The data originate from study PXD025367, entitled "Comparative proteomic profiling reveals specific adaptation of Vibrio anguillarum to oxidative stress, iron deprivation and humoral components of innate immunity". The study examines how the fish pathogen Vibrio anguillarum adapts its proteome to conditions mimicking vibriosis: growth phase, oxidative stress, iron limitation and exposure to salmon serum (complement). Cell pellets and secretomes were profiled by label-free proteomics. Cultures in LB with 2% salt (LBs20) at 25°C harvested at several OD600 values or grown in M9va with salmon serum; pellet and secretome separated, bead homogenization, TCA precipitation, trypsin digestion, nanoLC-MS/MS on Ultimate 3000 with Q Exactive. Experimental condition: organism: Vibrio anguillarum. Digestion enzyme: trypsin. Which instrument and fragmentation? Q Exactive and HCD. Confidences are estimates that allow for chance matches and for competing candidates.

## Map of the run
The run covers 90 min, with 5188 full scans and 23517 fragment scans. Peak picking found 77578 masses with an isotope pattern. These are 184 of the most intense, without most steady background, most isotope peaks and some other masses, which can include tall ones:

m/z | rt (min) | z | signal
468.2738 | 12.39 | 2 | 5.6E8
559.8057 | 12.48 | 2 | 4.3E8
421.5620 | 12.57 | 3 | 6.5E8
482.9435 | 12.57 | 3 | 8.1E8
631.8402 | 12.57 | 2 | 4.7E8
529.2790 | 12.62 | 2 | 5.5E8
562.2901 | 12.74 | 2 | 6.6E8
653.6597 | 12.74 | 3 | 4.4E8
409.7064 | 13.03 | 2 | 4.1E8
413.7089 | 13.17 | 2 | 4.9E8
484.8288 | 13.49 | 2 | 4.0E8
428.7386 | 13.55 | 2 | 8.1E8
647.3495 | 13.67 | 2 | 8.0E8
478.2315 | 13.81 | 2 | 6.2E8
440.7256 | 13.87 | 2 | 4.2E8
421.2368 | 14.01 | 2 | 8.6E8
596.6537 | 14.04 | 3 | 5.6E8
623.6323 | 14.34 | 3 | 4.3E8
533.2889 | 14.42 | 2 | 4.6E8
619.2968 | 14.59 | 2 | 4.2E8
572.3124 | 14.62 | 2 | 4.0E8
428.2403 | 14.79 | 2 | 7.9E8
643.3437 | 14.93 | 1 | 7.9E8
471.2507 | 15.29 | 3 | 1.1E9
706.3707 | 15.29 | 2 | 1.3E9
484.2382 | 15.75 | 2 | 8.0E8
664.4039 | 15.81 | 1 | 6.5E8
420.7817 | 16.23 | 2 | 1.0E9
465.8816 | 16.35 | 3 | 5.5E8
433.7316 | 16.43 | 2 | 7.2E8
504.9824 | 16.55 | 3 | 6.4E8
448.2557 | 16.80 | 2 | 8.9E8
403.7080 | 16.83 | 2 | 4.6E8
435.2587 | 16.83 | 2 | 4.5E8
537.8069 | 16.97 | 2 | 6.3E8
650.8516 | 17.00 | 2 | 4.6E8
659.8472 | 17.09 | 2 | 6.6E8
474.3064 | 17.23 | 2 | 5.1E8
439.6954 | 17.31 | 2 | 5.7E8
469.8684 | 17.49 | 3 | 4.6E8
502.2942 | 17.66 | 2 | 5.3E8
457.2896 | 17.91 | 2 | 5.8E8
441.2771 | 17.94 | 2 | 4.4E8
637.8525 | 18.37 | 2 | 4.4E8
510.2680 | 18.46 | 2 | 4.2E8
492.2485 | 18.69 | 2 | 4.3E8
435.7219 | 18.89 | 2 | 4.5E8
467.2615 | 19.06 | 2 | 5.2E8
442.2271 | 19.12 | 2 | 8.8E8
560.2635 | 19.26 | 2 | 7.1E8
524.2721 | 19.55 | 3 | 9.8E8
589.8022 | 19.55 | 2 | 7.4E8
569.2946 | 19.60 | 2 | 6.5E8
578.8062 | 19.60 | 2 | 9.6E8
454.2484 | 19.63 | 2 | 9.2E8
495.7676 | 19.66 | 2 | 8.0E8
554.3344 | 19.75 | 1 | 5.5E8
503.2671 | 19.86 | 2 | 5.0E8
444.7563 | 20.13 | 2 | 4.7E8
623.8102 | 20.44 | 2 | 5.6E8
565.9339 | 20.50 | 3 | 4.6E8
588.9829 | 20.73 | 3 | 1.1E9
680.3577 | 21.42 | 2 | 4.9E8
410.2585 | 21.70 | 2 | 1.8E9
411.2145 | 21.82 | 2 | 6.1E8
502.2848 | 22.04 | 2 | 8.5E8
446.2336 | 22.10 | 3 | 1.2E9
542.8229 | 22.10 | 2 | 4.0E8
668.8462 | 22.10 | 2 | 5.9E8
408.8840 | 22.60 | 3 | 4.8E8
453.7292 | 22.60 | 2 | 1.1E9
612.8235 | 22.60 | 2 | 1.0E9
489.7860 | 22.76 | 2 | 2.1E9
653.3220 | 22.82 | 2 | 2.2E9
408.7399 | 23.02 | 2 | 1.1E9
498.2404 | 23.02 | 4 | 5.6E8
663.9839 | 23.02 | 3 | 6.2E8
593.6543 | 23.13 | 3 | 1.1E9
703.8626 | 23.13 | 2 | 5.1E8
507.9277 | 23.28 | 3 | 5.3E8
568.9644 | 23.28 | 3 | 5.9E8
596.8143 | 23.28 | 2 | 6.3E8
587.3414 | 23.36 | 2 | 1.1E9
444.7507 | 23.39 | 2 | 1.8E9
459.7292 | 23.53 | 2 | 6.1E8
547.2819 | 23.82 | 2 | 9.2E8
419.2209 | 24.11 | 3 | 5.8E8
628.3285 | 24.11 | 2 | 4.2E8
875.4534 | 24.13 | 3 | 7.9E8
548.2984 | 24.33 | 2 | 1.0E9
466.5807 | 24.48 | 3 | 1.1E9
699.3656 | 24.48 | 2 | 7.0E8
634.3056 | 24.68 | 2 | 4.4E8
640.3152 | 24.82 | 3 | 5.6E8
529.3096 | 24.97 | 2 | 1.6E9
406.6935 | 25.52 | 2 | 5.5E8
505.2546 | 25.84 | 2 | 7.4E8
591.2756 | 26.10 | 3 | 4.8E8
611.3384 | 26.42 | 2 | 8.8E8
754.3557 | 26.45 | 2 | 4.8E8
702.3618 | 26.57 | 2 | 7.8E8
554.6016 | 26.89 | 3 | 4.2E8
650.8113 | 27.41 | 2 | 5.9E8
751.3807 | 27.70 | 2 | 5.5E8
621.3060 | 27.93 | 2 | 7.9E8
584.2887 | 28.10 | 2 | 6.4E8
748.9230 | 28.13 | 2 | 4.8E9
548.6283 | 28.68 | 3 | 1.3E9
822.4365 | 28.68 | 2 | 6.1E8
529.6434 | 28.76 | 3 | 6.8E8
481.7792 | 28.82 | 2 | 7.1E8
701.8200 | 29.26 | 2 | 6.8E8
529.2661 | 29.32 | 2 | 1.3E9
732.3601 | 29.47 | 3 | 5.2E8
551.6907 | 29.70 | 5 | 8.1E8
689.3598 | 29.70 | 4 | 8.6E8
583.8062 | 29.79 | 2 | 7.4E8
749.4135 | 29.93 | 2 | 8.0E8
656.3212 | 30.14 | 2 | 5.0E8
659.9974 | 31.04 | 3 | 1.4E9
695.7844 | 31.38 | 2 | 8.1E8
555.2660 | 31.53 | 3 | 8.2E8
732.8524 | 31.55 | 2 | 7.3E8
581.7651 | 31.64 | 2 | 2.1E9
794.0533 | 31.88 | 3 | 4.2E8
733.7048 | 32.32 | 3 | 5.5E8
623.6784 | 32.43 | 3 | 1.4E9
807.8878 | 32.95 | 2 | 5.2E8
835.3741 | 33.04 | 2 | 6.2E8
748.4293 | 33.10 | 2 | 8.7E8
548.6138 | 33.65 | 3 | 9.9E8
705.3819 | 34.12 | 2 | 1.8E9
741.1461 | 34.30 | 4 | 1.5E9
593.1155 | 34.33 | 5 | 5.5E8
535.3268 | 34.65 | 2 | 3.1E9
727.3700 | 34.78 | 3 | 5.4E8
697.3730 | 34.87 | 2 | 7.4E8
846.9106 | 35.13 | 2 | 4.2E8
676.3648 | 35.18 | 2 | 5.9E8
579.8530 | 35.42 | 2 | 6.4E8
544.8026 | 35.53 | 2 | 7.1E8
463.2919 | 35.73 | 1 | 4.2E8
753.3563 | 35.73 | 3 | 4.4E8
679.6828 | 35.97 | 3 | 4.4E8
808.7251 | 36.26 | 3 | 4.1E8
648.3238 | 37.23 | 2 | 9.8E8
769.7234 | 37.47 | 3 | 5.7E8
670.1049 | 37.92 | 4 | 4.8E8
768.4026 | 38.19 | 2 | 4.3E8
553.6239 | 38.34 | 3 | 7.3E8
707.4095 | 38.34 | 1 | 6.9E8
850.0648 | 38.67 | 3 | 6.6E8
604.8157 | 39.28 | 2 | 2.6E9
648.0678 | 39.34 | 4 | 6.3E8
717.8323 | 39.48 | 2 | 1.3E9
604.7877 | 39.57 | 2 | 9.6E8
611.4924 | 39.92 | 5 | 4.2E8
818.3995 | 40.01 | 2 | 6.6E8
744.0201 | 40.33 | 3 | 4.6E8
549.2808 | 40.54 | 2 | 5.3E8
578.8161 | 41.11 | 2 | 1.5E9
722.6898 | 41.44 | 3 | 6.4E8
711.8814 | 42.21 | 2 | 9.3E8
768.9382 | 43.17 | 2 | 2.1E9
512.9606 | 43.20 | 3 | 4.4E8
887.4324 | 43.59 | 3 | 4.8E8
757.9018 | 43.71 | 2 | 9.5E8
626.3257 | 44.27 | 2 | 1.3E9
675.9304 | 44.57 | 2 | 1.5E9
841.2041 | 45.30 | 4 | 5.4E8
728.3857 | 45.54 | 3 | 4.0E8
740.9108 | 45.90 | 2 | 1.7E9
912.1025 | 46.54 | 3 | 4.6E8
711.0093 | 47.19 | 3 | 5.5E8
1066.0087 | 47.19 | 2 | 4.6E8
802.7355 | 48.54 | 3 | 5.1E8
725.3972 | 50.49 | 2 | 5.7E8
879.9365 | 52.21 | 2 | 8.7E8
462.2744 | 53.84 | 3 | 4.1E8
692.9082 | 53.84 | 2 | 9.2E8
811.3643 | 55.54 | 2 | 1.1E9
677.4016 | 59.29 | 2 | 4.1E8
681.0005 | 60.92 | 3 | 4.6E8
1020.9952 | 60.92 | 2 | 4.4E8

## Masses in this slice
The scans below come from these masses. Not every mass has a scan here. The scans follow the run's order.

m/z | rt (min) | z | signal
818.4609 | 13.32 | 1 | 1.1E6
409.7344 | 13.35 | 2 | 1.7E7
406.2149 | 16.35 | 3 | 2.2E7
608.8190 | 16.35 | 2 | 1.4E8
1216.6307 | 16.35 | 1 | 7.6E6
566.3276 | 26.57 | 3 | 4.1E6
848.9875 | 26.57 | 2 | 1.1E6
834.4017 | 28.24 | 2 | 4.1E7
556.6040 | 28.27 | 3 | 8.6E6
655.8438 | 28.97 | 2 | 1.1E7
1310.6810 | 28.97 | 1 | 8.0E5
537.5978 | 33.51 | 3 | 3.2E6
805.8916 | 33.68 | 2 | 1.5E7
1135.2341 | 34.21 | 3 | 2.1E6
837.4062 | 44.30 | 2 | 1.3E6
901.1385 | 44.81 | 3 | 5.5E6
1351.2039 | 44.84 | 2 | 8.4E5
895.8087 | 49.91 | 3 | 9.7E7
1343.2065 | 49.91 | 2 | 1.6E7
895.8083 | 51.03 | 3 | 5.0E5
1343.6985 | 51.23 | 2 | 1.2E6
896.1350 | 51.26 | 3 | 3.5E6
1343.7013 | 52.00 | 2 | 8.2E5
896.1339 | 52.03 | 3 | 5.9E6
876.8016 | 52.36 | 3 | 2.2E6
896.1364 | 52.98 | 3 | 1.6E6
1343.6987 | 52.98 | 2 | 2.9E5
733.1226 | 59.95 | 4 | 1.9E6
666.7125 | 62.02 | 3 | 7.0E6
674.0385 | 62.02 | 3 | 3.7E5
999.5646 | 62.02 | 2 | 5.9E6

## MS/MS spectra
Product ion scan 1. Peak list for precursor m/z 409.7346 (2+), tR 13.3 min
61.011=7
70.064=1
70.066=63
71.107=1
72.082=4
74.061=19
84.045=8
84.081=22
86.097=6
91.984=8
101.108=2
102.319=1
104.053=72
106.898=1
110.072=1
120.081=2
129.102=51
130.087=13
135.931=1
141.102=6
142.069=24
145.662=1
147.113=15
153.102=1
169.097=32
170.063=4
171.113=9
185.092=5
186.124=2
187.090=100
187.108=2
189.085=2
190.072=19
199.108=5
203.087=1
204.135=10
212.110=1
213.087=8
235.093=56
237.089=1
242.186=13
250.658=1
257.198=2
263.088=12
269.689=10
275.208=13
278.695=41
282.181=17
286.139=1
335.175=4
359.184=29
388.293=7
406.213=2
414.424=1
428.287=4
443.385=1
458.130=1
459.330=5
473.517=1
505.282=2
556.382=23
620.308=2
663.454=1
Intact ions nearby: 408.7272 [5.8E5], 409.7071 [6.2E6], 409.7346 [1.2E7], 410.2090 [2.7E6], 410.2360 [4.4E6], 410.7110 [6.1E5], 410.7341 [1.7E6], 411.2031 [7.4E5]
Peak annotations:
147.11	y(1) +K
275.21	y(2) +K
388.29	y(3) +L
459.33	y(4) +A
556.38	y(5) +P
278.70	y(5)^2+
263.09	b(2) +MM
129.10	y(1)-H2O
130.09	y(1)-NH3
257.20	y(2)-H2O
235.09	a(2)
141.10	internal PA-CO
169.10	internal PA
242.19	internal LK
282.18	internal PAL
70.07	imm(P)
84.08	imm(K-NH3)
86.10	imm(L/I)
101.11	imm(K)
104.05	imm(M)
Candidates, best first:
1) MMPALKK: 0.98
Probably mixed in: TPDVAMGK, 2+, precursor 409.71. Ions: b(2) 199.11, y(2) 204.14, y(3) 335.18, y(4) 406.21, y(5) 505.28, y(6) 620.31

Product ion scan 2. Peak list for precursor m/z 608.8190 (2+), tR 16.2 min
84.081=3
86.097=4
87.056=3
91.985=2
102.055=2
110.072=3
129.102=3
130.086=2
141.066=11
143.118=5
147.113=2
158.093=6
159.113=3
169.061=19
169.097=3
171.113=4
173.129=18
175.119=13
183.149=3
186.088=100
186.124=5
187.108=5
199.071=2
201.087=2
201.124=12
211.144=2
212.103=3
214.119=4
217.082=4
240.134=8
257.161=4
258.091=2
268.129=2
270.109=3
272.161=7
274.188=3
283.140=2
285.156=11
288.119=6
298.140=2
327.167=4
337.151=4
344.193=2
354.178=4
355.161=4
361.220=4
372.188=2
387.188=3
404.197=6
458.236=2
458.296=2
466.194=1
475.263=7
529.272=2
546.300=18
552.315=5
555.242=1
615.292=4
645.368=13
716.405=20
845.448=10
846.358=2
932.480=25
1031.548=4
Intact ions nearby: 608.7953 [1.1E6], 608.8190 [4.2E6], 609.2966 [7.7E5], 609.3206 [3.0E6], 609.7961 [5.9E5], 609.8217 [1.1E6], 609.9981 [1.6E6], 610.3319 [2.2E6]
Peak annotations:
175.12	y(1) +R
274.19	y(2) +V
361.22	y(3) +S
475.26	y(4) +N
546.30	y(5) +A
645.37	y(6) +V
716.41	y(7) +A
845.45	y(8) +E
932.48	y(9) +S
1031.55	y(10) +V
186.09	b(2) +AN
285.16	b(3) +V
372.19	b(4) +S
344.19	y(3)-NH3
458.24	y(4)-NH3
529.27	y(5)-NH3
169.06	b(2)-NH3
268.13	b(3)-NH3
354.18	b(4)-H2O
355.16	b(4)-NH3
555.24	b(6)-NH3
158.09	a(2)
257.16	a(3)
143.12	internal AV-CO
159.11	internal VS-CO
169.10	internal VS-H2O
171.11	internal AV
186.12	internal NV-CO
187.11	internal VS
199.07	internal SE-H2O
201.09	internal EA
214.12	internal NV
217.08	internal SE
270.11	internal SEA-H2O
288.12	internal SEA
387.19	internal VSEA
87.06	imm(N)
102.06	imm(E)
Candidates, best first:
1) ANVSEAVANSVR: 0.99

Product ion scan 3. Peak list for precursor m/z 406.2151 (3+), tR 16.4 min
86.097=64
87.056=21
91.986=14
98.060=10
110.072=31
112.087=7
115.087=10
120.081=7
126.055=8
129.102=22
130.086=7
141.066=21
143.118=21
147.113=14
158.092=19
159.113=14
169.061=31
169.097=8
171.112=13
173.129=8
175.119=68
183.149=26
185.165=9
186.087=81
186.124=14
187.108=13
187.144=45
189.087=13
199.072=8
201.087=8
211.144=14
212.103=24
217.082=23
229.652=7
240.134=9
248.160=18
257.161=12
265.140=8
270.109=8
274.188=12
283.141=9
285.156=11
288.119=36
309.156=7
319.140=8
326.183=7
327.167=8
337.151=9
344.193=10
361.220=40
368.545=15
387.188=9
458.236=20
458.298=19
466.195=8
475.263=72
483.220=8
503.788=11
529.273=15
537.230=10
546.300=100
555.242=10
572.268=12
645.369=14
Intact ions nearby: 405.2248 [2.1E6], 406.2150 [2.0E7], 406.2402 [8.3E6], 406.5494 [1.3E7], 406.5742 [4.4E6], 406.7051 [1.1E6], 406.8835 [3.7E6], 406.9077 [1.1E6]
The same neutral mass as scan 2, in a different charge state and at about the same time. Recurring here: that scan's b(2), b(3), y(1), y(2), y(3), y(4), y(5) and y(6).
Peak annotations:
175.12	y(1) +R
274.19	y(2) +V
361.22	y(3) +S
475.26	y(4) +N
546.30	y(5) +A
645.37	y(6) +V
186.09	b(2) +AN
285.16	b(3) +V
572.27	b(6) +SEA
344.19	y(3)-NH3
458.24	y(4)-NH3
529.27	y(5)-NH3
265.14	y(5)-NH3^2+
169.06	b(2)-NH3
483.22	b(5)-H2O
555.24	b(6)-NH3
158.09	a(2)
257.16	a(3)
143.12	internal AV-CO
159.11	internal VS-CO
169.10	internal VS-H2O
171.11	internal AV
187.11	internal VS
189.09	internal SE-CO
199.07	internal SE-H2O
201.09	internal EA
217.08	internal SE
270.11	internal SEA-H2O
288.12	internal SEA
387.19	internal VSEA
87.06	imm(N)
112.09	imm(R-NH3)
Candidates, best first:
1) ANVSEAVANSVR: 0.99

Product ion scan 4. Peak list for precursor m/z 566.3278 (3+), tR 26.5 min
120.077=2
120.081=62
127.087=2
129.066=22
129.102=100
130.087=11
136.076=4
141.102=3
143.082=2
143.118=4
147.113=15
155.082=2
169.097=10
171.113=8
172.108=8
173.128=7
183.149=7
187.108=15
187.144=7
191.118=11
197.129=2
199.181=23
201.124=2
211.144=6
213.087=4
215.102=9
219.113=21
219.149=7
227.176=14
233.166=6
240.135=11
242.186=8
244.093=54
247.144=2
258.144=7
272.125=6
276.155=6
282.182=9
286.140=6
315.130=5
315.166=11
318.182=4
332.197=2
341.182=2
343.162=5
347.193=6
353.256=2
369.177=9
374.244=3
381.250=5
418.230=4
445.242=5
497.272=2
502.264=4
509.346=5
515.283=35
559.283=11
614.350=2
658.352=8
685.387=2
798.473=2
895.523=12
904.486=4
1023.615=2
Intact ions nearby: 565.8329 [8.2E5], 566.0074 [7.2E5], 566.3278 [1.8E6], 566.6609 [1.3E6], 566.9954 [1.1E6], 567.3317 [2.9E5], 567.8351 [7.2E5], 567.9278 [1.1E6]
Peak annotations:
147.11	y(1) +K
276.16	y(2) +E
347.19	y(3) +A
418.23	y(4) +A
515.28	y(5) +P
258.14	y(5)^2+
614.35	y(6) +V
685.39	y(7) +A
798.47	y(8) +L
895.52	y(9) +P
1023.62	y(10) +K
129.07	b(2) +AG
244.09	b(3) +D
343.16	b(4) +V
129.10	y(1)-H2O
130.09	y(1)-NH3
497.27	y(5)-H2O
315.17	a(4)
240.14	internal PAA
272.13	internal GDV
282.18	internal PLA
286.14	internal DVA
318.18	internal VAF
332.20	internal AFI
369.18	internal PAAE
381.25	internal PLAV
120.08	imm(F)
Candidates, best first:
1) AGDVAFIKPLAVPAAEK: 0.99

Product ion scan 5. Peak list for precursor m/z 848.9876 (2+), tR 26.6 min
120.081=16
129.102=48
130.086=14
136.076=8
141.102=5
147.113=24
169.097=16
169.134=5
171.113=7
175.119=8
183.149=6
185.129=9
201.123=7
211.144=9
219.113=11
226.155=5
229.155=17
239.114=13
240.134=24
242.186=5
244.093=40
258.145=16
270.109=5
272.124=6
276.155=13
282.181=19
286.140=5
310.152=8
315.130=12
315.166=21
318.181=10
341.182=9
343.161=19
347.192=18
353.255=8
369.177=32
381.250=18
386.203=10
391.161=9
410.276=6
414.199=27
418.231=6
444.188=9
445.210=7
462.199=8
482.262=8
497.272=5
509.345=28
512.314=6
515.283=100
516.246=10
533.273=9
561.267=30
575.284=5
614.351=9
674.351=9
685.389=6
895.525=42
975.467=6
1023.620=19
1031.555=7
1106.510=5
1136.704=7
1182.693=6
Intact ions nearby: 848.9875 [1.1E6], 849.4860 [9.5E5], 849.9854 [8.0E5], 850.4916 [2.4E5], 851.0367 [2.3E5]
Same neutral mass as scan 4, at another charge and at about the same time. The peaks in common include scan 4's y(2), y(3), y(4), y(5), y(6), y(7), y(9) and y(10).
Peak annotations:
147.11	y(1) +K
276.16	y(2) +E
347.19	y(3) +A
418.23	y(4) +A
515.28	y(5) +P
614.35	y(6) +V
685.39	y(7) +A
895.53	y(9) +PL
1023.62	y(10) +K
512.31	y(10)^2+
1136.70	y(11) +I
244.09	b(3) +AGD
343.16	b(4) +V
414.20	b(5) +A
561.27	b(6) +F
674.35	b(7) +I
1182.69	b(12)
129.10	y(1)-H2O
130.09	y(1)-NH3
258.15	y(2)-H2O
497.27	y(5)-H2O
315.17	a(4)
386.20	a(5)
533.27	a(6)
141.10	internal PA-CO
169.10	internal PA
171.11	internal VA
183.15	internal PL-CO
185.13	internal LA
211.14	internal PL
219.11	internal AF
226.16	internal KP
240.13	internal PAA
242.19	internal IK
272.12	internal GDV
282.18	internal PLA
286.14	internal DVA
318.18	internal VAF
369.18	internal PAAE
381.25	internal PLAV
410.28	internal KPLA
120.08	imm(F)
Candidates, best first:
1) AGDVAFIKPLAVPAAEK: 0.99

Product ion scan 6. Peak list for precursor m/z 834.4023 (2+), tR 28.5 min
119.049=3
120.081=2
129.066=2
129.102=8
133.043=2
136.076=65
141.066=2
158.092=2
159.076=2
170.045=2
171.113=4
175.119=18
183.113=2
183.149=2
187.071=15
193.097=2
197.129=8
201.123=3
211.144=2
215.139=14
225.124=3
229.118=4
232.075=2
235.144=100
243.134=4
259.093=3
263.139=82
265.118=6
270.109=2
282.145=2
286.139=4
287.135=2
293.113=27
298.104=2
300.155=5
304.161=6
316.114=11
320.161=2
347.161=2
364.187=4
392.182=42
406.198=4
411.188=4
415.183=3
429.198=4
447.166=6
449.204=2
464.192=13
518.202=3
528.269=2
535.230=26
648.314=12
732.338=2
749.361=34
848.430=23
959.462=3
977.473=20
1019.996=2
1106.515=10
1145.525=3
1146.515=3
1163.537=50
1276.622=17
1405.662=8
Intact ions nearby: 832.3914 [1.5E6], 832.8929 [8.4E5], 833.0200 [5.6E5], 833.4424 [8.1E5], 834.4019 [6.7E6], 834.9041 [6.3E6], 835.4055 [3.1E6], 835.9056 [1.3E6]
Peak annotations:
175.12	y(1) +R
304.16	y(2) +E
464.19	y(3) +C(+57.02)
535.23	y(4) +A
648.31	y(5) +L
749.36	y(6) +T
848.43	y(7) +V
977.47	y(8) +E
1106.52	y(9) +E
1163.54	y(10) +G
1276.62	y(11) +I
1405.66	y(12) +E
263.14	b(2) +VY
392.18	b(3) +E
158.09	y(1)-NH3
287.14	y(2)-NH3
447.17	y(3)-NH3
518.20	y(4)-NH3
732.34	y(6)-NH3
959.46	y(8)-H2O
1145.53	y(10)-H2O
1146.52	y(10)-NH3
235.14	a(2)
364.19	a(3)
159.08	internal GE-CO
171.11	internal IG
183.11	internal VT-H2O
187.07	internal GE
197.13	internal TL-H2O
201.12	internal VT
215.14	internal TL
225.12	internal EI-H2O
229.12	internal EV
232.08	internal AC(+57.02)
243.13	internal EI
259.09	internal EE
265.12	internal YE-CO
282.15	internal EIG-H2O
293.11	internal YE
298.10	internal GEE-H2O
300.16	internal EIG
316.11	internal GEE
406.20	internal YEI
415.18	internal GEEV
429.20	internal EIGE
133.04	imm(C(cam))
136.08	imm(Y)
Candidates, best first:
1) VYEIGEEVTLAC(+57.02)ER: 0.99

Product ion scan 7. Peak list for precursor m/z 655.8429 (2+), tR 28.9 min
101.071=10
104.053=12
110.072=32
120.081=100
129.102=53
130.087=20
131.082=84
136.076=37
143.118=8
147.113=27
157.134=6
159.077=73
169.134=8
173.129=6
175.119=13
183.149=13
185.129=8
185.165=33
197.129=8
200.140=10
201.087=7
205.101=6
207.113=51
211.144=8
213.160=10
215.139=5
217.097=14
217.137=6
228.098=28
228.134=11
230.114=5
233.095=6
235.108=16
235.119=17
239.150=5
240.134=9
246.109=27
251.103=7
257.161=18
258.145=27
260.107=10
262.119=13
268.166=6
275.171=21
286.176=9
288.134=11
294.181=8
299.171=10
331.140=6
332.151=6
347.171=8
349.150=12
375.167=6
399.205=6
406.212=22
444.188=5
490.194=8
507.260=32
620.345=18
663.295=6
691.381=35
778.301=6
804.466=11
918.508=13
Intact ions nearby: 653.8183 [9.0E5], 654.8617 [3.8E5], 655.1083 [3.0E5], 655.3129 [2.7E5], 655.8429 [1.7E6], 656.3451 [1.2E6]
Peak annotations:
147.11	y(1) +K
275.17	y(2) +Q
406.21	y(3) +M
507.26	y(4) +T
620.35	y(5) +L
691.38	y(6) +A
804.47	y(7) +L
918.51	y(8) +N
159.08	b(2) +SA
246.11	b(3) +S
129.10	y(1)-H2O
130.09	y(1)-NH3
257.16	y(2)-H2O
258.15	y(2)-NH3
228.10	b(3)-H2O
375.17	b(4)-H2O
490.19	b(5)-NH3
131.08	a(2)
157.13	internal LA-CO
185.13	internal LA
197.13	internal LT-H2O
200.14	internal NL-CO
205.10	internal TM-CO
207.11	internal SF-CO
215.14	internal LT
217.10	internal SF-H2O
228.13	internal NL
233.10	internal TM
235.11	internal SF
260.11	internal MQ
262.12	internal FN
268.17	internal ALT-H2O
286.18	internal ALT
299.17	internal NLA
331.14	internal SFN-H2O
349.15	internal SFN
101.07	imm(Q)
104.05	imm(M)
120.08	imm(F)
Candidates, best first:
1) SASFNLALTMQK: 0.99

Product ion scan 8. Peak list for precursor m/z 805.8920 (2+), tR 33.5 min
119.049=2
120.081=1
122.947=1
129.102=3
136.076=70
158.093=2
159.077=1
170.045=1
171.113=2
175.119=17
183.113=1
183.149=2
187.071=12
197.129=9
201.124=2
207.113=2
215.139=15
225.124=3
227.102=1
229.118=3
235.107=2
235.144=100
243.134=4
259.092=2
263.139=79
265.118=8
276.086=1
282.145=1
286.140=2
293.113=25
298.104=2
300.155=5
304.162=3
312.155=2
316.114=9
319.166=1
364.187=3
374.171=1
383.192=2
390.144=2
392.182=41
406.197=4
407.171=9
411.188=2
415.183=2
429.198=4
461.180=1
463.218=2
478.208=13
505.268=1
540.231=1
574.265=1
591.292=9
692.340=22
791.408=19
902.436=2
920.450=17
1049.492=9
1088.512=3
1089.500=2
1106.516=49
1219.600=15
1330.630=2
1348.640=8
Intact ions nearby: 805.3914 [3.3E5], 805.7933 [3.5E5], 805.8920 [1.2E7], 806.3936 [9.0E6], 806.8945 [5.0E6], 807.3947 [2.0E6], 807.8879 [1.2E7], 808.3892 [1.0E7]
Compared with scan 6, this peptide measures about 57.02 Da lighter. The peaks in common include scan 6's b(2), b(3), y(1) and y(2). Moved by the same mass: scan 6's y(3) to 407.17, y(4) to 478.21, y(5) to 591.29, y(6) to 692.34, y(7) to 791.41.
Peak annotations:
175.12	y(1) +R
304.16	y(2) +E
407.17	y(3) +C
478.21	y(4) +A
591.29	y(5) +L
692.34	y(6) +T
791.41	y(7) +V
920.45	y(8) +E
1049.49	y(9) +E
1106.52	y(10) +G
1219.60	y(11) +I
1348.64	y(12) +E
263.14	b(2) +VY
392.18	b(3) +E
505.27	b(4) +I
158.09	y(1)-NH3
390.14	y(3)-NH3
461.18	y(4)-NH3
574.27	y(5)-NH3
902.44	y(8)-H2O
1088.51	y(10)-H2O
1330.63	y(12)-H2O
374.17	b(3)-H2O
235.14	a(2)
364.19	a(3)
159.08	internal GE-CO
171.11	internal IG
183.11	internal VT-H2O
187.07	internal GE
197.13	internal TL-H2O
201.12	internal VT
215.14	internal TL
225.12	internal EI-H2O
229.12	internal EV
243.13	internal EI
259.09	internal EE
265.12	internal YE-CO
282.15	internal EIG-H2O
293.11	internal YE
298.10	internal GEE-H2O
300.16	internal EIG
316.11	internal GEE
406.20	internal YEI
415.18	internal GEEV
429.20	internal EIGE
463.22	internal YEIG
136.08	imm(Y)
Candidates, best first:
1) VYEIGEEVTLACER: 0.99

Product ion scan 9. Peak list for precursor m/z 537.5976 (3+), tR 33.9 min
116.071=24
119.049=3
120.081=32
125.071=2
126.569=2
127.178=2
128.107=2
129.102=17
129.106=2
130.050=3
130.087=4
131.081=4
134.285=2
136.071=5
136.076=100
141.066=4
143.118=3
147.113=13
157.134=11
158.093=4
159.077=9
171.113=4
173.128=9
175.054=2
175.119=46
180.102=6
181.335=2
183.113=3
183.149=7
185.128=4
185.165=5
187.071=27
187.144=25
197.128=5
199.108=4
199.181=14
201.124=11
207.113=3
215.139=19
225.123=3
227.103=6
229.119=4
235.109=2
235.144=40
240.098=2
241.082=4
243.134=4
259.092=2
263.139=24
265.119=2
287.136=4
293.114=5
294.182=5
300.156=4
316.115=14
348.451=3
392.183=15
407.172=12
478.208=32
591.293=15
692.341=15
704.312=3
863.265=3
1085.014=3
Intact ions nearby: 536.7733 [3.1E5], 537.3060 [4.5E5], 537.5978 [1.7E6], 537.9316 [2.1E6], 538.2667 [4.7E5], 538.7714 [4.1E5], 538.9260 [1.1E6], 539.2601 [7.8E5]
Same neutral mass as scan 8, in a different charge state and at about the same time. The peaks in common include that scan's b(2), b(3), y(1), y(3), y(4), y(5) and y(6).
Peak annotations:
175.12	y(1) +R
407.17	y(3) +CE
478.21	y(4) +A
591.29	y(5) +L
692.34	y(6) +T
263.14	b(2) +VY
392.18	b(3) +E
158.09	y(1)-NH3
287.14	y(2)-NH3
235.14	a(2)
143.12	internal IG-CO
157.13	internal LA-CO
159.08	internal GE-CO
171.11	internal IG
173.13	internal VT-CO
175.05	internal AC
183.11	internal VT-H2O
185.13	internal LA
187.07	internal GE
187.14	internal TL-CO
197.13	internal TL-H2O
201.12	internal VT
215.14	internal TL
225.12	internal EI-H2O
229.12	internal EV
241.08	internal EE-H2O
243.13	internal EI
259.09	internal EE
265.12	internal YE-CO
293.11	internal YE
300.16	internal EIG
316.12	internal GEE
136.08	imm(Y)
Candidates, best first:
1) VYEIGEEVTLACER: 0.99

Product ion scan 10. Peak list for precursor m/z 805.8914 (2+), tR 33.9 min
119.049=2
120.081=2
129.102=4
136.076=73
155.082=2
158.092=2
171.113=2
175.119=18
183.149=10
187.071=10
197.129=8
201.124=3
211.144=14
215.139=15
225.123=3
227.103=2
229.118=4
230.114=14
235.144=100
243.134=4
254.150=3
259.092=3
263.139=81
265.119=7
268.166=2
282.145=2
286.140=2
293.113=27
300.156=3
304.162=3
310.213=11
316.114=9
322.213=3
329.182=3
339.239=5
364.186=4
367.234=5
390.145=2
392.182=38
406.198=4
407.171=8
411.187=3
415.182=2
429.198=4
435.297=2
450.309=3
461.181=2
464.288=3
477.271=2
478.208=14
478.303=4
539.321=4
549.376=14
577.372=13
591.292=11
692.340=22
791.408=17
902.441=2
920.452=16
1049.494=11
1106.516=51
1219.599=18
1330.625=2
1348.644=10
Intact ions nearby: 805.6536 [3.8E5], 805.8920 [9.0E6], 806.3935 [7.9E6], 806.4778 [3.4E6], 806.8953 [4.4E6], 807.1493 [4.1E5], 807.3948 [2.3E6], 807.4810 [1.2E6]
Same precursor as scan 8 and at about the same time. The peaks in common include that scan's y(5), y(6), y(7), y(8), y(9), y(10), y(11) and y(12).
Peak annotations:
175.12	y(1) +R
304.16	y(2) +E
407.17	y(3) +C
478.21	y(4) +A
591.29	y(5) +L
692.34	y(6) +T
791.41	y(7) +V
920.45	y(8) +E
1049.49	y(9) +E
1106.52	y(10) +G
1219.60	y(11) +I
1348.64	y(12) +E
263.14	b(2) +VY
392.18	b(3) +E
158.09	y(1)-NH3
390.15	y(3)-NH3
461.18	y(4)-NH3
902.44	y(8)-H2O
1330.63	y(12)-H2O
235.14	a(2)
364.19	a(3)
171.11	internal IG
187.07	internal GE
197.13	internal TL-H2O
201.12	internal VT
215.14	internal TL
225.12	internal EI-H2O
229.12	internal EV
243.13	internal EI
259.09	internal EE
265.12	internal YE-CO
282.15	internal EIG-H2O
293.11	internal YE
300.16	internal EIG
316.11	internal GEE
406.20	internal YEI
415.18	internal GEEV
429.20	internal EIGE
136.08	imm(Y)
Candidates, best first:
1) VYEIGEEVTLACER: 0.99

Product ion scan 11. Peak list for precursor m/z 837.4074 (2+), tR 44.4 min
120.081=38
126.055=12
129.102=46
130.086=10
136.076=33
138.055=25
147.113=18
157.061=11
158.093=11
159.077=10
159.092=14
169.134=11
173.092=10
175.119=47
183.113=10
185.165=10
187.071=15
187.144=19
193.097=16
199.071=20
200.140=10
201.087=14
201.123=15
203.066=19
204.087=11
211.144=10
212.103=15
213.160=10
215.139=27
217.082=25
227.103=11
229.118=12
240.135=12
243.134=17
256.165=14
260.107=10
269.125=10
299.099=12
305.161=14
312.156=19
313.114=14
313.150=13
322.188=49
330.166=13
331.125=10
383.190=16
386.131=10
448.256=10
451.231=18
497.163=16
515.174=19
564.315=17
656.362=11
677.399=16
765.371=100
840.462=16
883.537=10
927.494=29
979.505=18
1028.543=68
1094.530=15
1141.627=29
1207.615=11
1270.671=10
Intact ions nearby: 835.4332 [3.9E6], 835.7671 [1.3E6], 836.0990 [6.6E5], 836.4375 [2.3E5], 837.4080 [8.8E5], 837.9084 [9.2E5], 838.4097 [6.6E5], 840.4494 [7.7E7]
Peak annotations:
175.12	y(1) +R
322.19	y(2) +F
451.23	y(3) +E
564.32	y(4) +I
677.40	y(5) +I
840.46	y(6) +Y
927.49	y(7) +S
1028.54	y(8) +T
1141.63	y(9) +I
1270.67	y(10) +E
203.07	b(2) +SD
158.09	y(1)-NH3
305.16	y(2)-NH3
299.10	b(4)-H2O
386.13	b(5)-H2O
515.17	b(6)-H2O
312.16	internal SEI-H2O
330.17	internal SEI
331.13	internal GGSE
120.08	imm(F)
136.08	imm(Y)
Candidates, best first:
1) SDGGSEITSYIIEFR: 0.99
Probably mixed in: AKEDVIEMQGTVLDTLPNTMFR, 3+, precursor 836.76. Ions: b(2) 200.14, b(6) 656.36, y(6) 765.37, y(8) 979.51, y(9) 1094.53, y(10) 1207.62

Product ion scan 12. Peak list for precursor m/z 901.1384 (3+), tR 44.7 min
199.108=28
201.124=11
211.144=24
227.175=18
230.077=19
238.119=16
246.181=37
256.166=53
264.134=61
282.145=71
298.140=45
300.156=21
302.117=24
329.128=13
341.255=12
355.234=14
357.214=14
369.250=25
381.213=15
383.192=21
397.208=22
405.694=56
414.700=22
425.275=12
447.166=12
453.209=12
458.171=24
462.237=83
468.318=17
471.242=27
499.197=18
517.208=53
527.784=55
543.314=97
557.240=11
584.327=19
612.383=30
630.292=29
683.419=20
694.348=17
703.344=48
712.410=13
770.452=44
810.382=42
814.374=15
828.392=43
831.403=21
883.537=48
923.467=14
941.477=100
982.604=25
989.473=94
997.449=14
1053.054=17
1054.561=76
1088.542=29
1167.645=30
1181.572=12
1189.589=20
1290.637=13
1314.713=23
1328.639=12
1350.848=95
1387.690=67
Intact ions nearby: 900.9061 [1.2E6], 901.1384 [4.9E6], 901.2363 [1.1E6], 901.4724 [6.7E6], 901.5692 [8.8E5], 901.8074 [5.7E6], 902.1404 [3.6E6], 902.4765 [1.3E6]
Peak annotations:
246.18	y(2) +VK
543.31	y(5) +PAE
703.34	y(6) +C(+57.02)
831.40	y(7) +Q
989.47	y(9) +SA
1088.54	y(10) +V
1189.59	y(11) +T
1290.64	y(12) +T
1387.69	y(13) +P
694.35	y(13)^2+
211.14	b(2) +IP
630.29	b(6)
828.39	b(8) +PT
941.48	b(9) +I
1054.56	b(10) +L
1167.65	b(11) +L
1314.71	b(12) +F
357.21	y(3)-H2O
814.37	y(7)-NH3
810.38	b(8)-H2O
923.47	b(9)-H2O
199.11	internal PT
201.12	internal TV
227.18	internal IL
282.15	internal PTT-H2O
298.14	internal PAE
300.16	internal PTT
302.12	internal PGM(+15.99)
329.13	internal C(+57.02)PA
397.21	internal PAEV
425.28	internal PTIL
447.17	internal SAQC(+57.02)
458.17	internal C(+57.02)PAE
517.21	internal PGM(+15.99)SQ
Candidates, best first:
1) IPGM(+15.99)SQPTILLFPTTVSAQC(+57.02)PAEVK: 0.98

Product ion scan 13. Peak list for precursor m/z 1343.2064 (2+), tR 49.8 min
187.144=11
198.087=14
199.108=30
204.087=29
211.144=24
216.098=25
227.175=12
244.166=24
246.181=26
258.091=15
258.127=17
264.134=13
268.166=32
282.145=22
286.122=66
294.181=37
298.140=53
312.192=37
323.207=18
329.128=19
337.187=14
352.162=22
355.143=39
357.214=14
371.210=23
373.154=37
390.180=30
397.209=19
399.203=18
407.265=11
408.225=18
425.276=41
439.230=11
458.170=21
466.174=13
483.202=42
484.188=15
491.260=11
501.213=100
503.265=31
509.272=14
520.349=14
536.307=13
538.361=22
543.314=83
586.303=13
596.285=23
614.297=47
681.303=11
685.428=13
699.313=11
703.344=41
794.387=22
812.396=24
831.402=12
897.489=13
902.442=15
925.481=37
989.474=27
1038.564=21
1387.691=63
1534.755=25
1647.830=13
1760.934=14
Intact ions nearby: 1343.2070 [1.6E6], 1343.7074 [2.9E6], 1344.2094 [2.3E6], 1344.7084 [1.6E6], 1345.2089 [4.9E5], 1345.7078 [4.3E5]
Against scan 12, this peptide measures about 16.00 Da lighter. Shared peaks include that scan's b(2), y(2), y(5), y(6), y(7), y(9) and y(13). Moved by the same mass: scan 12's b(6) to 614.30, b(8) to 812.40, b(9) to 925.48, b(10) to 1038.56.
Peak annotations:
246.18	y(2) +VK
543.31	y(5) +PAE
703.34	y(6) +C(+57.02)
831.40	y(7) +Q
902.44	y(8) +A
989.47	y(9) +S
1387.69	y(13)
1534.76	y(14) +F
1647.83	y(15) +L
1760.93	y(16) +L
211.14	b(2) +IP
268.17	b(3) +G
399.20	b(4) +M
614.30	b(6) +SQ
812.40	b(8) +PT
925.48	b(9) +I
1038.56	b(10) +L
357.21	y(3)-H2O
596.29	b(6)-H2O
794.39	b(8)-H2O
371.21	a(4)
586.30	a(6)
897.49	a(9)
286.12	internal PGM
294.18	internal PTI-H2O
298.14	internal PAE
312.19	internal PTI
329.13	internal C(+57.02)PA
373.15	internal PGMS
397.21	internal PAEV
425.28	internal PTIL
458.17	internal C(+57.02)PAE
501.21	internal PGMSQ
538.36	internal PTILL
685.43	internal PTILLF
Candidates, best first:
1) IPGMSQPTILLFPTTVSAQC(+57.02)PAEVK: 0.99

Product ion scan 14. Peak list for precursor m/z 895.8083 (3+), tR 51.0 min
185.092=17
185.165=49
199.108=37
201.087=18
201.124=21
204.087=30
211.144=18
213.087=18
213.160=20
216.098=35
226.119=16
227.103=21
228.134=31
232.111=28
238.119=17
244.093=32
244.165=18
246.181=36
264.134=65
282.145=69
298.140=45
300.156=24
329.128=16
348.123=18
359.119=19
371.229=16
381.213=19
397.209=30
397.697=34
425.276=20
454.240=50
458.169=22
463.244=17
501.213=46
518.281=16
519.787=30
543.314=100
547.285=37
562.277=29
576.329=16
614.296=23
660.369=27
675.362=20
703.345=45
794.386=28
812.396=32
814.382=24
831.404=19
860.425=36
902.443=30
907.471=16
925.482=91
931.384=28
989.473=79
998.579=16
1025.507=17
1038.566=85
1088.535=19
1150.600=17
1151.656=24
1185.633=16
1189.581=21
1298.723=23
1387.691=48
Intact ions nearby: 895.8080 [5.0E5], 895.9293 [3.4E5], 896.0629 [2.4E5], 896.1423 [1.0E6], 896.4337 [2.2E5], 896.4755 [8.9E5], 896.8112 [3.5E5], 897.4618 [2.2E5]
Same neutral mass as scan 13, in a different charge state. Recurring here: scan 13's b(10), y(2), y(5), y(6), y(7), y(8), y(9) and y(13).
Peak annotations:
246.18	y(2) +VK
543.31	y(5) +PAE
703.35	y(6) +C(+57.02)
831.40	y(7) +Q
902.44	y(8) +A
989.47	y(9) +S
1088.54	y(10) +V
1189.58	y(11) +T
1387.69	y(13) +PT
211.14	b(2) +IP
614.30	b(6)
812.40	b(8) +PT
925.48	b(9) +I
1038.57	b(10) +L
1151.66	b(11) +L
1298.72	b(12) +F
814.38	y(7)-NH3
794.39	b(8)-H2O
907.47	b(9)-H2O
282.15	internal PTT-H2O
298.14	internal PAE
300.16	internal PTT
329.13	internal C(+57.02)PA
397.21	internal PAEV
425.28	internal PTIL
458.17	internal C(+57.02)PAE
501.21	internal PGMSQ
Candidates, best first:
1) IPGMSQPTILLFPTTVSAQC(+57.02)PAEVK: 0.99

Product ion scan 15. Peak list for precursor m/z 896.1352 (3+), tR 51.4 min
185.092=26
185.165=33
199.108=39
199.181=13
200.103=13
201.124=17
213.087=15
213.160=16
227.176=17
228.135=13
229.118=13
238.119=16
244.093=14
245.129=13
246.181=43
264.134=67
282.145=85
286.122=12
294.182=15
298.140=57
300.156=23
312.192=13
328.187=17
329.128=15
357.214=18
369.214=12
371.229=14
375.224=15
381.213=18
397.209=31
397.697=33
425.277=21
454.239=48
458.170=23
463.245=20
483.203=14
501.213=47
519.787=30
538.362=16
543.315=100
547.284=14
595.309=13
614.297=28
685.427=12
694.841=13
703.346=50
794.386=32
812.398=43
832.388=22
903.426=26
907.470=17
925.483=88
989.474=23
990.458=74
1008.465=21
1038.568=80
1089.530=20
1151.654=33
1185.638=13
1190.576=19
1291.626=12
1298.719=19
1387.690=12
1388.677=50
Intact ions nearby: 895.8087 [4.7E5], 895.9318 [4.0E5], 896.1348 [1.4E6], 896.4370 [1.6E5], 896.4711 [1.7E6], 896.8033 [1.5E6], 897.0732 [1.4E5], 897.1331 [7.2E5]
Against scan 14, this peptide measures about 0.98 Da heavier. Shared peaks include scan 14's b(8), b(9), b(10), b(11), b(12), y(2), y(5) and y(6). Moved by the same mass: scan 14's y(7) to 832.39, y(8) to 903.43, y(9) to 990.46, y(10) to 1089.53, y(11) to 1190.58.
Peak annotations:
246.18	y(2) +VK
375.22	y(3) +E
543.32	y(5) +PA
703.35	y(6) +C(+57.02)
832.39	y(7) +Q(+0.98)
903.43	y(8) +A
990.46	y(9) +S
1089.53	y(10) +V
1190.58	y(11) +T
1291.63	y(12) +T
1388.68	y(13) +P
694.84	y(13)^2+
614.30	b(6)
812.40	b(8) +PT
925.48	b(9) +I
1038.57	b(10) +L
1151.65	b(11) +L
1298.72	b(12) +F
357.21	y(3)-H2O
794.39	b(8)-H2O
907.47	b(9)-H2O
199.11	internal PT
199.18	internal IL-CO
201.12	internal TV
227.18	internal IL
229.12	internal EV
245.13	internal FP
282.15	internal PTT-H2O
286.12	internal PGM
294.18	internal PTI-H2O
298.14	internal PAE
300.16	internal PTT
312.19	internal PTI
329.13	internal C(+57.02)PA
397.21	internal PAEV
425.28	internal PTIL
458.17	internal AQ(+0.98)C(+57.02)P
501.21	internal PGMSQ
538.36	internal PTILL
685.43	internal PTILLF
Candidates, best first:
1) IPGMSQPTILLFPTTVSAQ(+0.98)C(+57.02)PAEVK: 0.99

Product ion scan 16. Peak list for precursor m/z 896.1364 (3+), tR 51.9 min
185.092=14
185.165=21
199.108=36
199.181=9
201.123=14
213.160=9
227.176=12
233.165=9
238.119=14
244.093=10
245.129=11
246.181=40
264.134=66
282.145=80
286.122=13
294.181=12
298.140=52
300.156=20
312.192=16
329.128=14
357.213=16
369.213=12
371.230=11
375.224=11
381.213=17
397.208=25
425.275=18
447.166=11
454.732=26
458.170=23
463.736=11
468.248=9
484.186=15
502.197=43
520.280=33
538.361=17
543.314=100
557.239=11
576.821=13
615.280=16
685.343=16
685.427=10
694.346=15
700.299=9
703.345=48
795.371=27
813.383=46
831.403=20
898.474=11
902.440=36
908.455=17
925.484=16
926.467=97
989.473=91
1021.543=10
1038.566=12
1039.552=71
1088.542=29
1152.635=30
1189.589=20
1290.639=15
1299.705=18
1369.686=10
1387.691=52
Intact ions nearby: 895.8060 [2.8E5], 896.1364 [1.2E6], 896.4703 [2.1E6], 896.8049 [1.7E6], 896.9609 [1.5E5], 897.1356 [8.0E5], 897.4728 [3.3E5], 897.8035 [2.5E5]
The same precursor as scan 15 and at about the same time. A modification may sit on another residue here, which would move the fragments between the two sites. The peaks in common include scan 15's y(2), y(3), y(5) and y(6).
Peak annotations:
246.18	y(2) +VK
375.22	y(3) +E
543.31	y(5) +PA
703.35	y(6) +C(+57.02)
831.40	y(7) +Q
902.44	y(8) +A
989.47	y(9) +S
1088.54	y(10) +V
1189.59	y(11) +T
1290.64	y(12) +T
1387.69	y(13) +P
694.35	y(13)^2+
615.28	b(6)
813.38	b(8) +PT
926.47	b(9) +I
1039.55	b(10) +L
1152.64	b(11) +L
1299.71	b(12) +F
357.21	y(3)-H2O
1369.69	y(13)-H2O
795.37	b(8)-H2O
908.46	b(9)-H2O
1021.54	b(10)-H2O
898.47	a(9)
199.11	internal PT
199.18	internal IL-CO
201.12	internal TV
227.18	internal IL
245.13	internal FP
282.15	internal PTT-H2O
286.12	internal PGM
294.18	internal PTI-H2O
298.14	internal PAE
300.16	internal PTT
312.19	internal PTI
329.13	internal C(+57.02)PA
397.21	internal PAEV
425.28	internal PTIL
447.17	internal SAQC(+57.02)
458.17	internal C(+57.02)PAE
502.20	internal PGMSQ(+0.98)
538.36	internal PTILL
685.43	internal PTILLF
Candidates, best first:
1) IPGMSQ(+0.98)PTILLFPTTVSAQC(+57.02)PAEVK: 0.90

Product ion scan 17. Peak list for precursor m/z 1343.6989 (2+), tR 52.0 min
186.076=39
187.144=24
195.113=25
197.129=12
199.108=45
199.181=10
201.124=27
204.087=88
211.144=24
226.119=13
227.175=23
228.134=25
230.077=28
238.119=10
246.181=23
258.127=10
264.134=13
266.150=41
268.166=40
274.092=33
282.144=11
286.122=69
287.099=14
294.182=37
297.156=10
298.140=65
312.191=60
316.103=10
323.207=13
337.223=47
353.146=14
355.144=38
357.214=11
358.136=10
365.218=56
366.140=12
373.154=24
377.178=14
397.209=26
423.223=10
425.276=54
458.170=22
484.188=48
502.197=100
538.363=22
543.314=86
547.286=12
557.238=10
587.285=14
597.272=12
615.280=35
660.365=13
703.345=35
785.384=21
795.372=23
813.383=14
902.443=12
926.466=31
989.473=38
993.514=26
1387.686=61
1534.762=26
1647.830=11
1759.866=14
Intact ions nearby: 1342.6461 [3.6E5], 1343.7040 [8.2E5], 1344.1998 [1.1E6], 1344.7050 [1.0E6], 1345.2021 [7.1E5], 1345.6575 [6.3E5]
Same neutral mass as scan 15, in a different charge state. A modification may sit on another residue here, which would move the fragments between the two sites. Recurring here: scan 15's y(2), y(5) and y(6).
Peak annotations:
246.18	y(2) +VK
543.31	y(5) +PAE
703.35	y(6) +C(+57.02)
902.44	y(8) +AQ
989.47	y(9) +S
1387.69	y(13)
1534.76	y(14) +F
1647.83	y(15) +L
211.14	b(2) +IP
268.17	b(3) +G
615.28	b(6) +MSQ(+0.98)
813.38	b(8) +PT
926.47	b(9) +I
357.21	y(3)-H2O
597.27	b(6)-H2O
795.37	b(8)-H2O
587.29	a(6)
785.38	a(8)
286.12	internal PGM
294.18	internal PTI-H2O
298.14	internal PAE
312.19	internal PTI
373.15	internal PGMS
397.21	internal PAEV
425.28	internal PTIL
458.17	internal C(+57.02)PAE
502.20	internal PGMSQ(+0.98)
538.36	internal PTILL
Candidates, best first:
1) IPGMSQ(+0.98)PTILLFPTTVSAQC(+57.02)PAEVK: 0.95

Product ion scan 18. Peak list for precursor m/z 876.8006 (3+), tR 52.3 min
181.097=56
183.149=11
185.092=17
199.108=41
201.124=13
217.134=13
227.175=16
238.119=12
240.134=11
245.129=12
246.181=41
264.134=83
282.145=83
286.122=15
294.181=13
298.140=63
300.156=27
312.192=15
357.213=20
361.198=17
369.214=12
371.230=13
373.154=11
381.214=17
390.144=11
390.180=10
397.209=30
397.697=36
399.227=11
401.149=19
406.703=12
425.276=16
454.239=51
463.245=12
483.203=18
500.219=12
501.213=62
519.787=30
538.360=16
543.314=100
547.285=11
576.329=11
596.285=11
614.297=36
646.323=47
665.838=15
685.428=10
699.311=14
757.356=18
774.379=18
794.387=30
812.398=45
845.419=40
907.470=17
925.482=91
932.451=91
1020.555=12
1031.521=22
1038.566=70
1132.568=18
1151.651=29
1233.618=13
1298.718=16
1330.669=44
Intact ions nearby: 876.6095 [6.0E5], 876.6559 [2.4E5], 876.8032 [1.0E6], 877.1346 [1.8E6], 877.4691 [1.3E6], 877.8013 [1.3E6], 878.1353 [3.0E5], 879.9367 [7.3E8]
Compared with scan 13, the neutral mass is about 57.02 Da lighter. Shared peaks include scan 13's b(6), b(8), b(9), b(10), y(2) and y(5). Shifted by that mass: that scan's y(6) to 646.32, y(7) to 774.38, y(8) to 845.42, y(9) to 932.45, y(13) to 1330.67.
Peak annotations:
246.18	y(2) +VK
543.31	y(5) +PAE
646.32	y(6) +C
774.38	y(7) +Q
845.42	y(8) +A
932.45	y(9) +S
1031.52	y(10) +V
1132.57	y(11) +T
1233.62	y(12) +T
1330.67	y(13) +P
665.84	y(13)^2+
614.30	b(6)
812.40	b(8) +PT
925.48	b(9) +I
1038.57	b(10) +L
1151.65	b(11) +L
1298.72	b(12) +F
357.21	y(3)-H2O
757.36	y(7)-NH3
596.29	b(6)-H2O
794.39	b(8)-H2O
907.47	b(9)-H2O
1020.56	b(10)-H2O
183.15	a(2)
181.10	internal PT-H2O
199.11	internal PT
201.12	internal TV
217.13	internal FP-CO
227.18	internal IL
245.13	internal FP
282.15	internal PTT-H2O
286.12	internal PGM
294.18	internal PTI-H2O
298.14	internal PAE
300.16	internal PTT
312.19	internal PTI
373.15	internal PGMS
390.14	internal SAQC
397.21	internal PAEV
399.23	internal PTTV
401.15	internal CPAE
425.28	internal PTIL
501.21	internal PGMSQ
538.36	internal PTILL
685.43	internal PTILLF
Candidates, best first:
1) IPGMSQPTILLFPTTVSAQCPAEVK: 0.98

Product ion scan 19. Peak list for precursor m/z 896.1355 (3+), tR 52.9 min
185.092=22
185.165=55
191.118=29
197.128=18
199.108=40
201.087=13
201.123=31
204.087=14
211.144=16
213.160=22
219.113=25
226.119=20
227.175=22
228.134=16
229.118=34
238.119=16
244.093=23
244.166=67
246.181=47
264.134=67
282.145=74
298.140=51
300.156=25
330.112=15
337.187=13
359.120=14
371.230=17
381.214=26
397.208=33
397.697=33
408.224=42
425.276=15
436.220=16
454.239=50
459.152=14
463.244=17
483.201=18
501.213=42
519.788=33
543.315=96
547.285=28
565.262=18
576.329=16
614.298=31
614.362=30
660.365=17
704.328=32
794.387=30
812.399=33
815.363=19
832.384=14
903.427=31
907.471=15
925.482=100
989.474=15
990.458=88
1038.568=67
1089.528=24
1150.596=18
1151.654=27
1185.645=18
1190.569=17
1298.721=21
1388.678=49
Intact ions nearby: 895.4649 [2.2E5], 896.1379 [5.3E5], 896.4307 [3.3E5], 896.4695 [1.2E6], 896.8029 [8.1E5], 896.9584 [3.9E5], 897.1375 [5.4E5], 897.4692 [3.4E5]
The same precursor as scan 15. Shared peaks include that scan's y(2), y(5), y(7), y(8), y(9), y(10), y(11) and y(13).
Peak annotations:
246.18	y(2) +VK
543.32	y(5) +PAE
832.38	y(7) +Q(+0.98)C(+57.02)
903.43	y(8) +A
990.46	y(9) +S
1089.53	y(10) +V
1190.57	y(11) +T
1388.68	y(13) +PT
211.14	b(2) +IP
614.30	b(6)
812.40	b(8) +PT
925.48	b(9) +I
1038.57	b(10) +L
1151.65	b(11) +L
1298.72	b(12) +F
815.36	y(7)-NH3
794.39	b(8)-H2O
907.47	b(9)-H2O
282.15	internal PTT-H2O
298.14	internal PAE
300.16	internal PTT
397.21	internal PAEV
425.28	internal PTIL
501.21	internal PGMSQ
Candidates, best first:
1) IPGMSQPTILLFPTTVSAQ(+0.98)C(+57.02)PAEVK: 0.90

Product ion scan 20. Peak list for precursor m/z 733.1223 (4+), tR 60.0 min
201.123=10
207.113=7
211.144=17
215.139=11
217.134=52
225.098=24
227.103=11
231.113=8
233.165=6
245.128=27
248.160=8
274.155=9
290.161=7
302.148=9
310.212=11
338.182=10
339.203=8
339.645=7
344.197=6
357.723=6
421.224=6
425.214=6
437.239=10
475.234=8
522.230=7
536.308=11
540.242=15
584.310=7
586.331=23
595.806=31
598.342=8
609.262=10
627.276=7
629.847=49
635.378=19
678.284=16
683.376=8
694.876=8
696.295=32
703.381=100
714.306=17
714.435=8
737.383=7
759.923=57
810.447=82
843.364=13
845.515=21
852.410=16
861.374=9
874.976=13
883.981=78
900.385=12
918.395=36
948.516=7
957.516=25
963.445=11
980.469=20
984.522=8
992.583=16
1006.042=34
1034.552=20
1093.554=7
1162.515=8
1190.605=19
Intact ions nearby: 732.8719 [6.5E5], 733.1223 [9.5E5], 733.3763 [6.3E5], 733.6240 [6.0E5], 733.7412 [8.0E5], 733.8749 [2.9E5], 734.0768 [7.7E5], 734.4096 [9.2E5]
Peak annotations:
714.44	y(6)
357.72	y(6)^2+
586.33	y(11)^2+
629.85	y(12)^2+ +S
703.38	y(13)^2+ +F
759.92	y(14)^2+ +L
810.45	y(15)^2+ +T
883.98	y(16)^2+ +F
957.52	y(17)^2+ +F
1006.04	y(18)^2+ +P
1034.55	y(19)^2+ +G
225.10	b(2) +HS
338.18	b(3) +I
425.21	b(4) +S
540.24	b(5) +D
627.28	b(6) +S
714.31	b(7) +S
861.37	b(8) +F
918.40	b(9) +G
1162.52	b(11) +PF
598.34	y(5)-NH3
984.52	y(9)-NH3
874.98	y(16)-H2O^2+
948.52	y(17)-H2O^2+
522.23	b(5)-H2O
609.26	b(6)-H2O
696.30	b(7)-H2O
843.36	b(8)-H2O
900.39	b(9)-H2O
201.12	internal SI
215.14	internal TL
217.13	internal PF-CO
245.13	internal PF
302.15	internal FGP
Candidates, best first:
1) HSISDSSFGPFFTLFSGLSAEVGNLRR selected as M+1: 0.99

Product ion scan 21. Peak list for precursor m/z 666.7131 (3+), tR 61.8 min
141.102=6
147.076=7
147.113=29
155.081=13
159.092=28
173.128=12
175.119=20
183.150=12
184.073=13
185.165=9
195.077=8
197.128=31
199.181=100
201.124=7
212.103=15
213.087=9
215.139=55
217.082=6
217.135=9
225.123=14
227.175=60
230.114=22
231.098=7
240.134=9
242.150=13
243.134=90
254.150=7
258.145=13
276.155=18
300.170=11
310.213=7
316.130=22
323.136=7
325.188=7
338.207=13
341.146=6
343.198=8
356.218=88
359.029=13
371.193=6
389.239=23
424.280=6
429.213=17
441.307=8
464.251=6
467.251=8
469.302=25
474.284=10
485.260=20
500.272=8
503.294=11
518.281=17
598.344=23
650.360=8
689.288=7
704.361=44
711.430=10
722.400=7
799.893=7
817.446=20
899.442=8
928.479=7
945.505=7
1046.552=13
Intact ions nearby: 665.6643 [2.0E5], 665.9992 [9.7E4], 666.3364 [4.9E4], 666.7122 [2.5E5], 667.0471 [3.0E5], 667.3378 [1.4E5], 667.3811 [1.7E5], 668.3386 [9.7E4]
Peak annotations:
147.11	y(1) +K
276.16	y(2) +E
389.24	y(3) +L
518.28	y(4) +E
704.36	y(5) +W
817.45	y(6) +I
945.51	y(7) +Q
1046.55	y(8) +T
227.18	b(2) +IL
356.22	b(3) +E
469.30	b(4) +I
711.43	b(6) +IE
258.15	y(2)-H2O
500.27	y(4)-H2O
928.48	y(7)-NH3
464.25	y(7)-H2O^2+
338.21	b(3)-H2O
199.18	a(2)
441.31	a(4)
212.10	internal QT-H2O
215.14	internal LE-CO
225.12	internal LE-H2O
230.11	internal QT
242.15	internal LQ
243.13	internal LE
300.17	internal IW
316.13	internal WE
325.19	internal LQT-H2O
343.20	internal LQT
371.19	internal ELQ
429.21	internal IWE
485.26	internal EIIE
159.09	imm(W)
Candidates, best first:
1) ILEIIELQTQIWELEK: 0.99

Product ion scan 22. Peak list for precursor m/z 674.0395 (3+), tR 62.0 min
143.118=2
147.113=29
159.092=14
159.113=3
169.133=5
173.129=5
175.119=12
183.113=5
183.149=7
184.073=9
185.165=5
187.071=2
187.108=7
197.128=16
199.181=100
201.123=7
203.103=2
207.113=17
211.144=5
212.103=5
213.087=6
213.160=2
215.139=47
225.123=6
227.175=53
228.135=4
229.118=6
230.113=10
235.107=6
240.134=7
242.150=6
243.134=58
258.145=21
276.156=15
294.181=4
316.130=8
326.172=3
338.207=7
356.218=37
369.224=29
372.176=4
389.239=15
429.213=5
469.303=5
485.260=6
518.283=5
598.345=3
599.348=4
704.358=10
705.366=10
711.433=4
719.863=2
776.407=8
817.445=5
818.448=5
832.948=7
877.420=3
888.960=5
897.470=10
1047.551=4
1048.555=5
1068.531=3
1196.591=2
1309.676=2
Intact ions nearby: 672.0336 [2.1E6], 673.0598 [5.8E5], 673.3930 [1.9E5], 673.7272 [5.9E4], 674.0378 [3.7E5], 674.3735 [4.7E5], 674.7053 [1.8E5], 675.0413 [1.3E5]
Peak annotations: none made
Candidates, best first: not identified

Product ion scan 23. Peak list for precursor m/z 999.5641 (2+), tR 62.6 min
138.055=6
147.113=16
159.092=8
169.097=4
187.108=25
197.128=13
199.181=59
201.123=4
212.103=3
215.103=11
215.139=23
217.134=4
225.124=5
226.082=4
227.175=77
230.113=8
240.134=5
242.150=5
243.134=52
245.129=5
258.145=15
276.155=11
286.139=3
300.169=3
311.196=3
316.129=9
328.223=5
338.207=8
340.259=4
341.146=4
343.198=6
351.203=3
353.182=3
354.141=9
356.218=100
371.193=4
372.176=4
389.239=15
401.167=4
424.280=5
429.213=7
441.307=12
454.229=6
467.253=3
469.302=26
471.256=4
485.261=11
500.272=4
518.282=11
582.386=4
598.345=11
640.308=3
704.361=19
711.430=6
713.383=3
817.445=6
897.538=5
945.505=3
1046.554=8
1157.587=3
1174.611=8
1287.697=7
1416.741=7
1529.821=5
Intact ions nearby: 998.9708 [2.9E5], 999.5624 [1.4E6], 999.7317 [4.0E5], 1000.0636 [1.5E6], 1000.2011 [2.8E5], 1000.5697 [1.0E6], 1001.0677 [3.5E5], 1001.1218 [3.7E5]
Same neutral mass as scan 21, at another charge. The peaks in common include that scan's y(1), y(2), y(3), y(4), y(5), y(6), y(7) and y(8).
Peak annotations:
147.11	y(1) +K
276.16	y(2) +E
389.24	y(3) +L
518.28	y(4) +E
704.36	y(5) +W
817.45	y(6) +I
945.51	y(7) +Q
1046.55	y(8) +T
1174.61	y(9) +Q
1287.70	y(10) +L
1416.74	y(11) +E
1529.82	y(12) +I
227.18	b(2) +IL
356.22	b(3) +E
469.30	b(4) +I
582.39	b(5) +I
711.43	b(6) +E
258.15	y(2)-H2O
500.27	y(4)-H2O
1157.59	y(9)-NH3
338.21	b(3)-H2O
199.18	a(2)
328.22	a(3)
441.31	a(4)
212.10	internal QT-H2O
215.14	internal LE-CO
225.12	internal LE-H2O
230.11	internal QT
242.15	internal LQ
243.13	internal LE
300.17	internal IW
316.13	internal WE
343.20	internal LQT
353.18	internal ELQ-H2O
371.19	internal ELQ
372.18	internal ELE
429.21	internal IWE
471.26	internal LQTQ
485.26	internal EIIE
159.09	imm(W)
Candidates, best first:
1) ILEIIELQTQIWELEK: 0.99

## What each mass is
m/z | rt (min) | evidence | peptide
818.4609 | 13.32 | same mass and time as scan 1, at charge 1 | MMPALKK
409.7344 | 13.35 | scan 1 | MMPALKK
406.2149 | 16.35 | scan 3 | ANVSEAVANSVR
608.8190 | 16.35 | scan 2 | ANVSEAVANSVR
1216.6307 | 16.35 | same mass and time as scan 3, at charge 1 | ANVSEAVANSVR
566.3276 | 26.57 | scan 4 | AGDVAFIKPLAVPAAEK
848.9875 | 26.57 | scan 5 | AGDVAFIKPLAVPAAEK
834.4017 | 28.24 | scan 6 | VYEIGEEVTLAC(+57.02)ER
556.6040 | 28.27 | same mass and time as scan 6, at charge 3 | VYEIGEEVTLAC(+57.02)ER
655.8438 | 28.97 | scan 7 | SASFNLALTMQK
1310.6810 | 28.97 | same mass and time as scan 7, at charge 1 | SASFNLALTMQK
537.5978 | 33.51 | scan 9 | VYEIGEEVTLACER
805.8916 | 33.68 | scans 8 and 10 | VYEIGEEVTLACER
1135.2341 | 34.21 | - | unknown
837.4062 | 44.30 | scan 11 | SDGGSEITSYIIEFR
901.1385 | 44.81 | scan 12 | IPGM(+15.99)SQPTILLFPTTVSAQC(+57.02)PAEVK
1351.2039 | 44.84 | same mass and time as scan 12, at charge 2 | IPGM(+15.99)SQPTILLFPTTVSAQC(+57.02)PAEVK
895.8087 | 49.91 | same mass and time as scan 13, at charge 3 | IPGMSQPTILLFPTTVSAQC(+57.02)PAEVK
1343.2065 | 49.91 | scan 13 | IPGMSQPTILLFPTTVSAQC(+57.02)PAEVK
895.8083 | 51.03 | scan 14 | IPGMSQPTILLFPTTVSAQC(+57.02)PAEVK
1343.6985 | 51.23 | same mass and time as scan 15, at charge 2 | IPGMSQPTILLFPTTVSAQ(+0.98)C(+57.02)PAEVK
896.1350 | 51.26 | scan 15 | IPGMSQPTILLFPTTVSAQ(+0.98)C(+57.02)PAEVK
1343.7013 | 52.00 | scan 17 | IPGMSQ(+0.98)PTILLFPTTVSAQC(+57.02)PAEVK
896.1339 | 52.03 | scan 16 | IPGMSQ(+0.98)PTILLFPTTVSAQC(+57.02)PAEVK
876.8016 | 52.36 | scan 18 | IPGMSQPTILLFPTTVSAQCPAEVK
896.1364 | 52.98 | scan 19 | IPGMSQPTILLFPTTVSAQ(+0.98)C(+57.02)PAEVK
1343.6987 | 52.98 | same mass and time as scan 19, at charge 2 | IPGMSQPTILLFPTTVSAQ(+0.98)C(+57.02)PAEVK
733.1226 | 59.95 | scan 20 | HSISDSSFGPFFTLFSGLSAEVGNLRR selected as M+1
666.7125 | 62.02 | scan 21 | ILEIIELQTQIWELEK
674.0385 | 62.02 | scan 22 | unknown
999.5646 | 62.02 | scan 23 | ILEIIELQTQIWELEK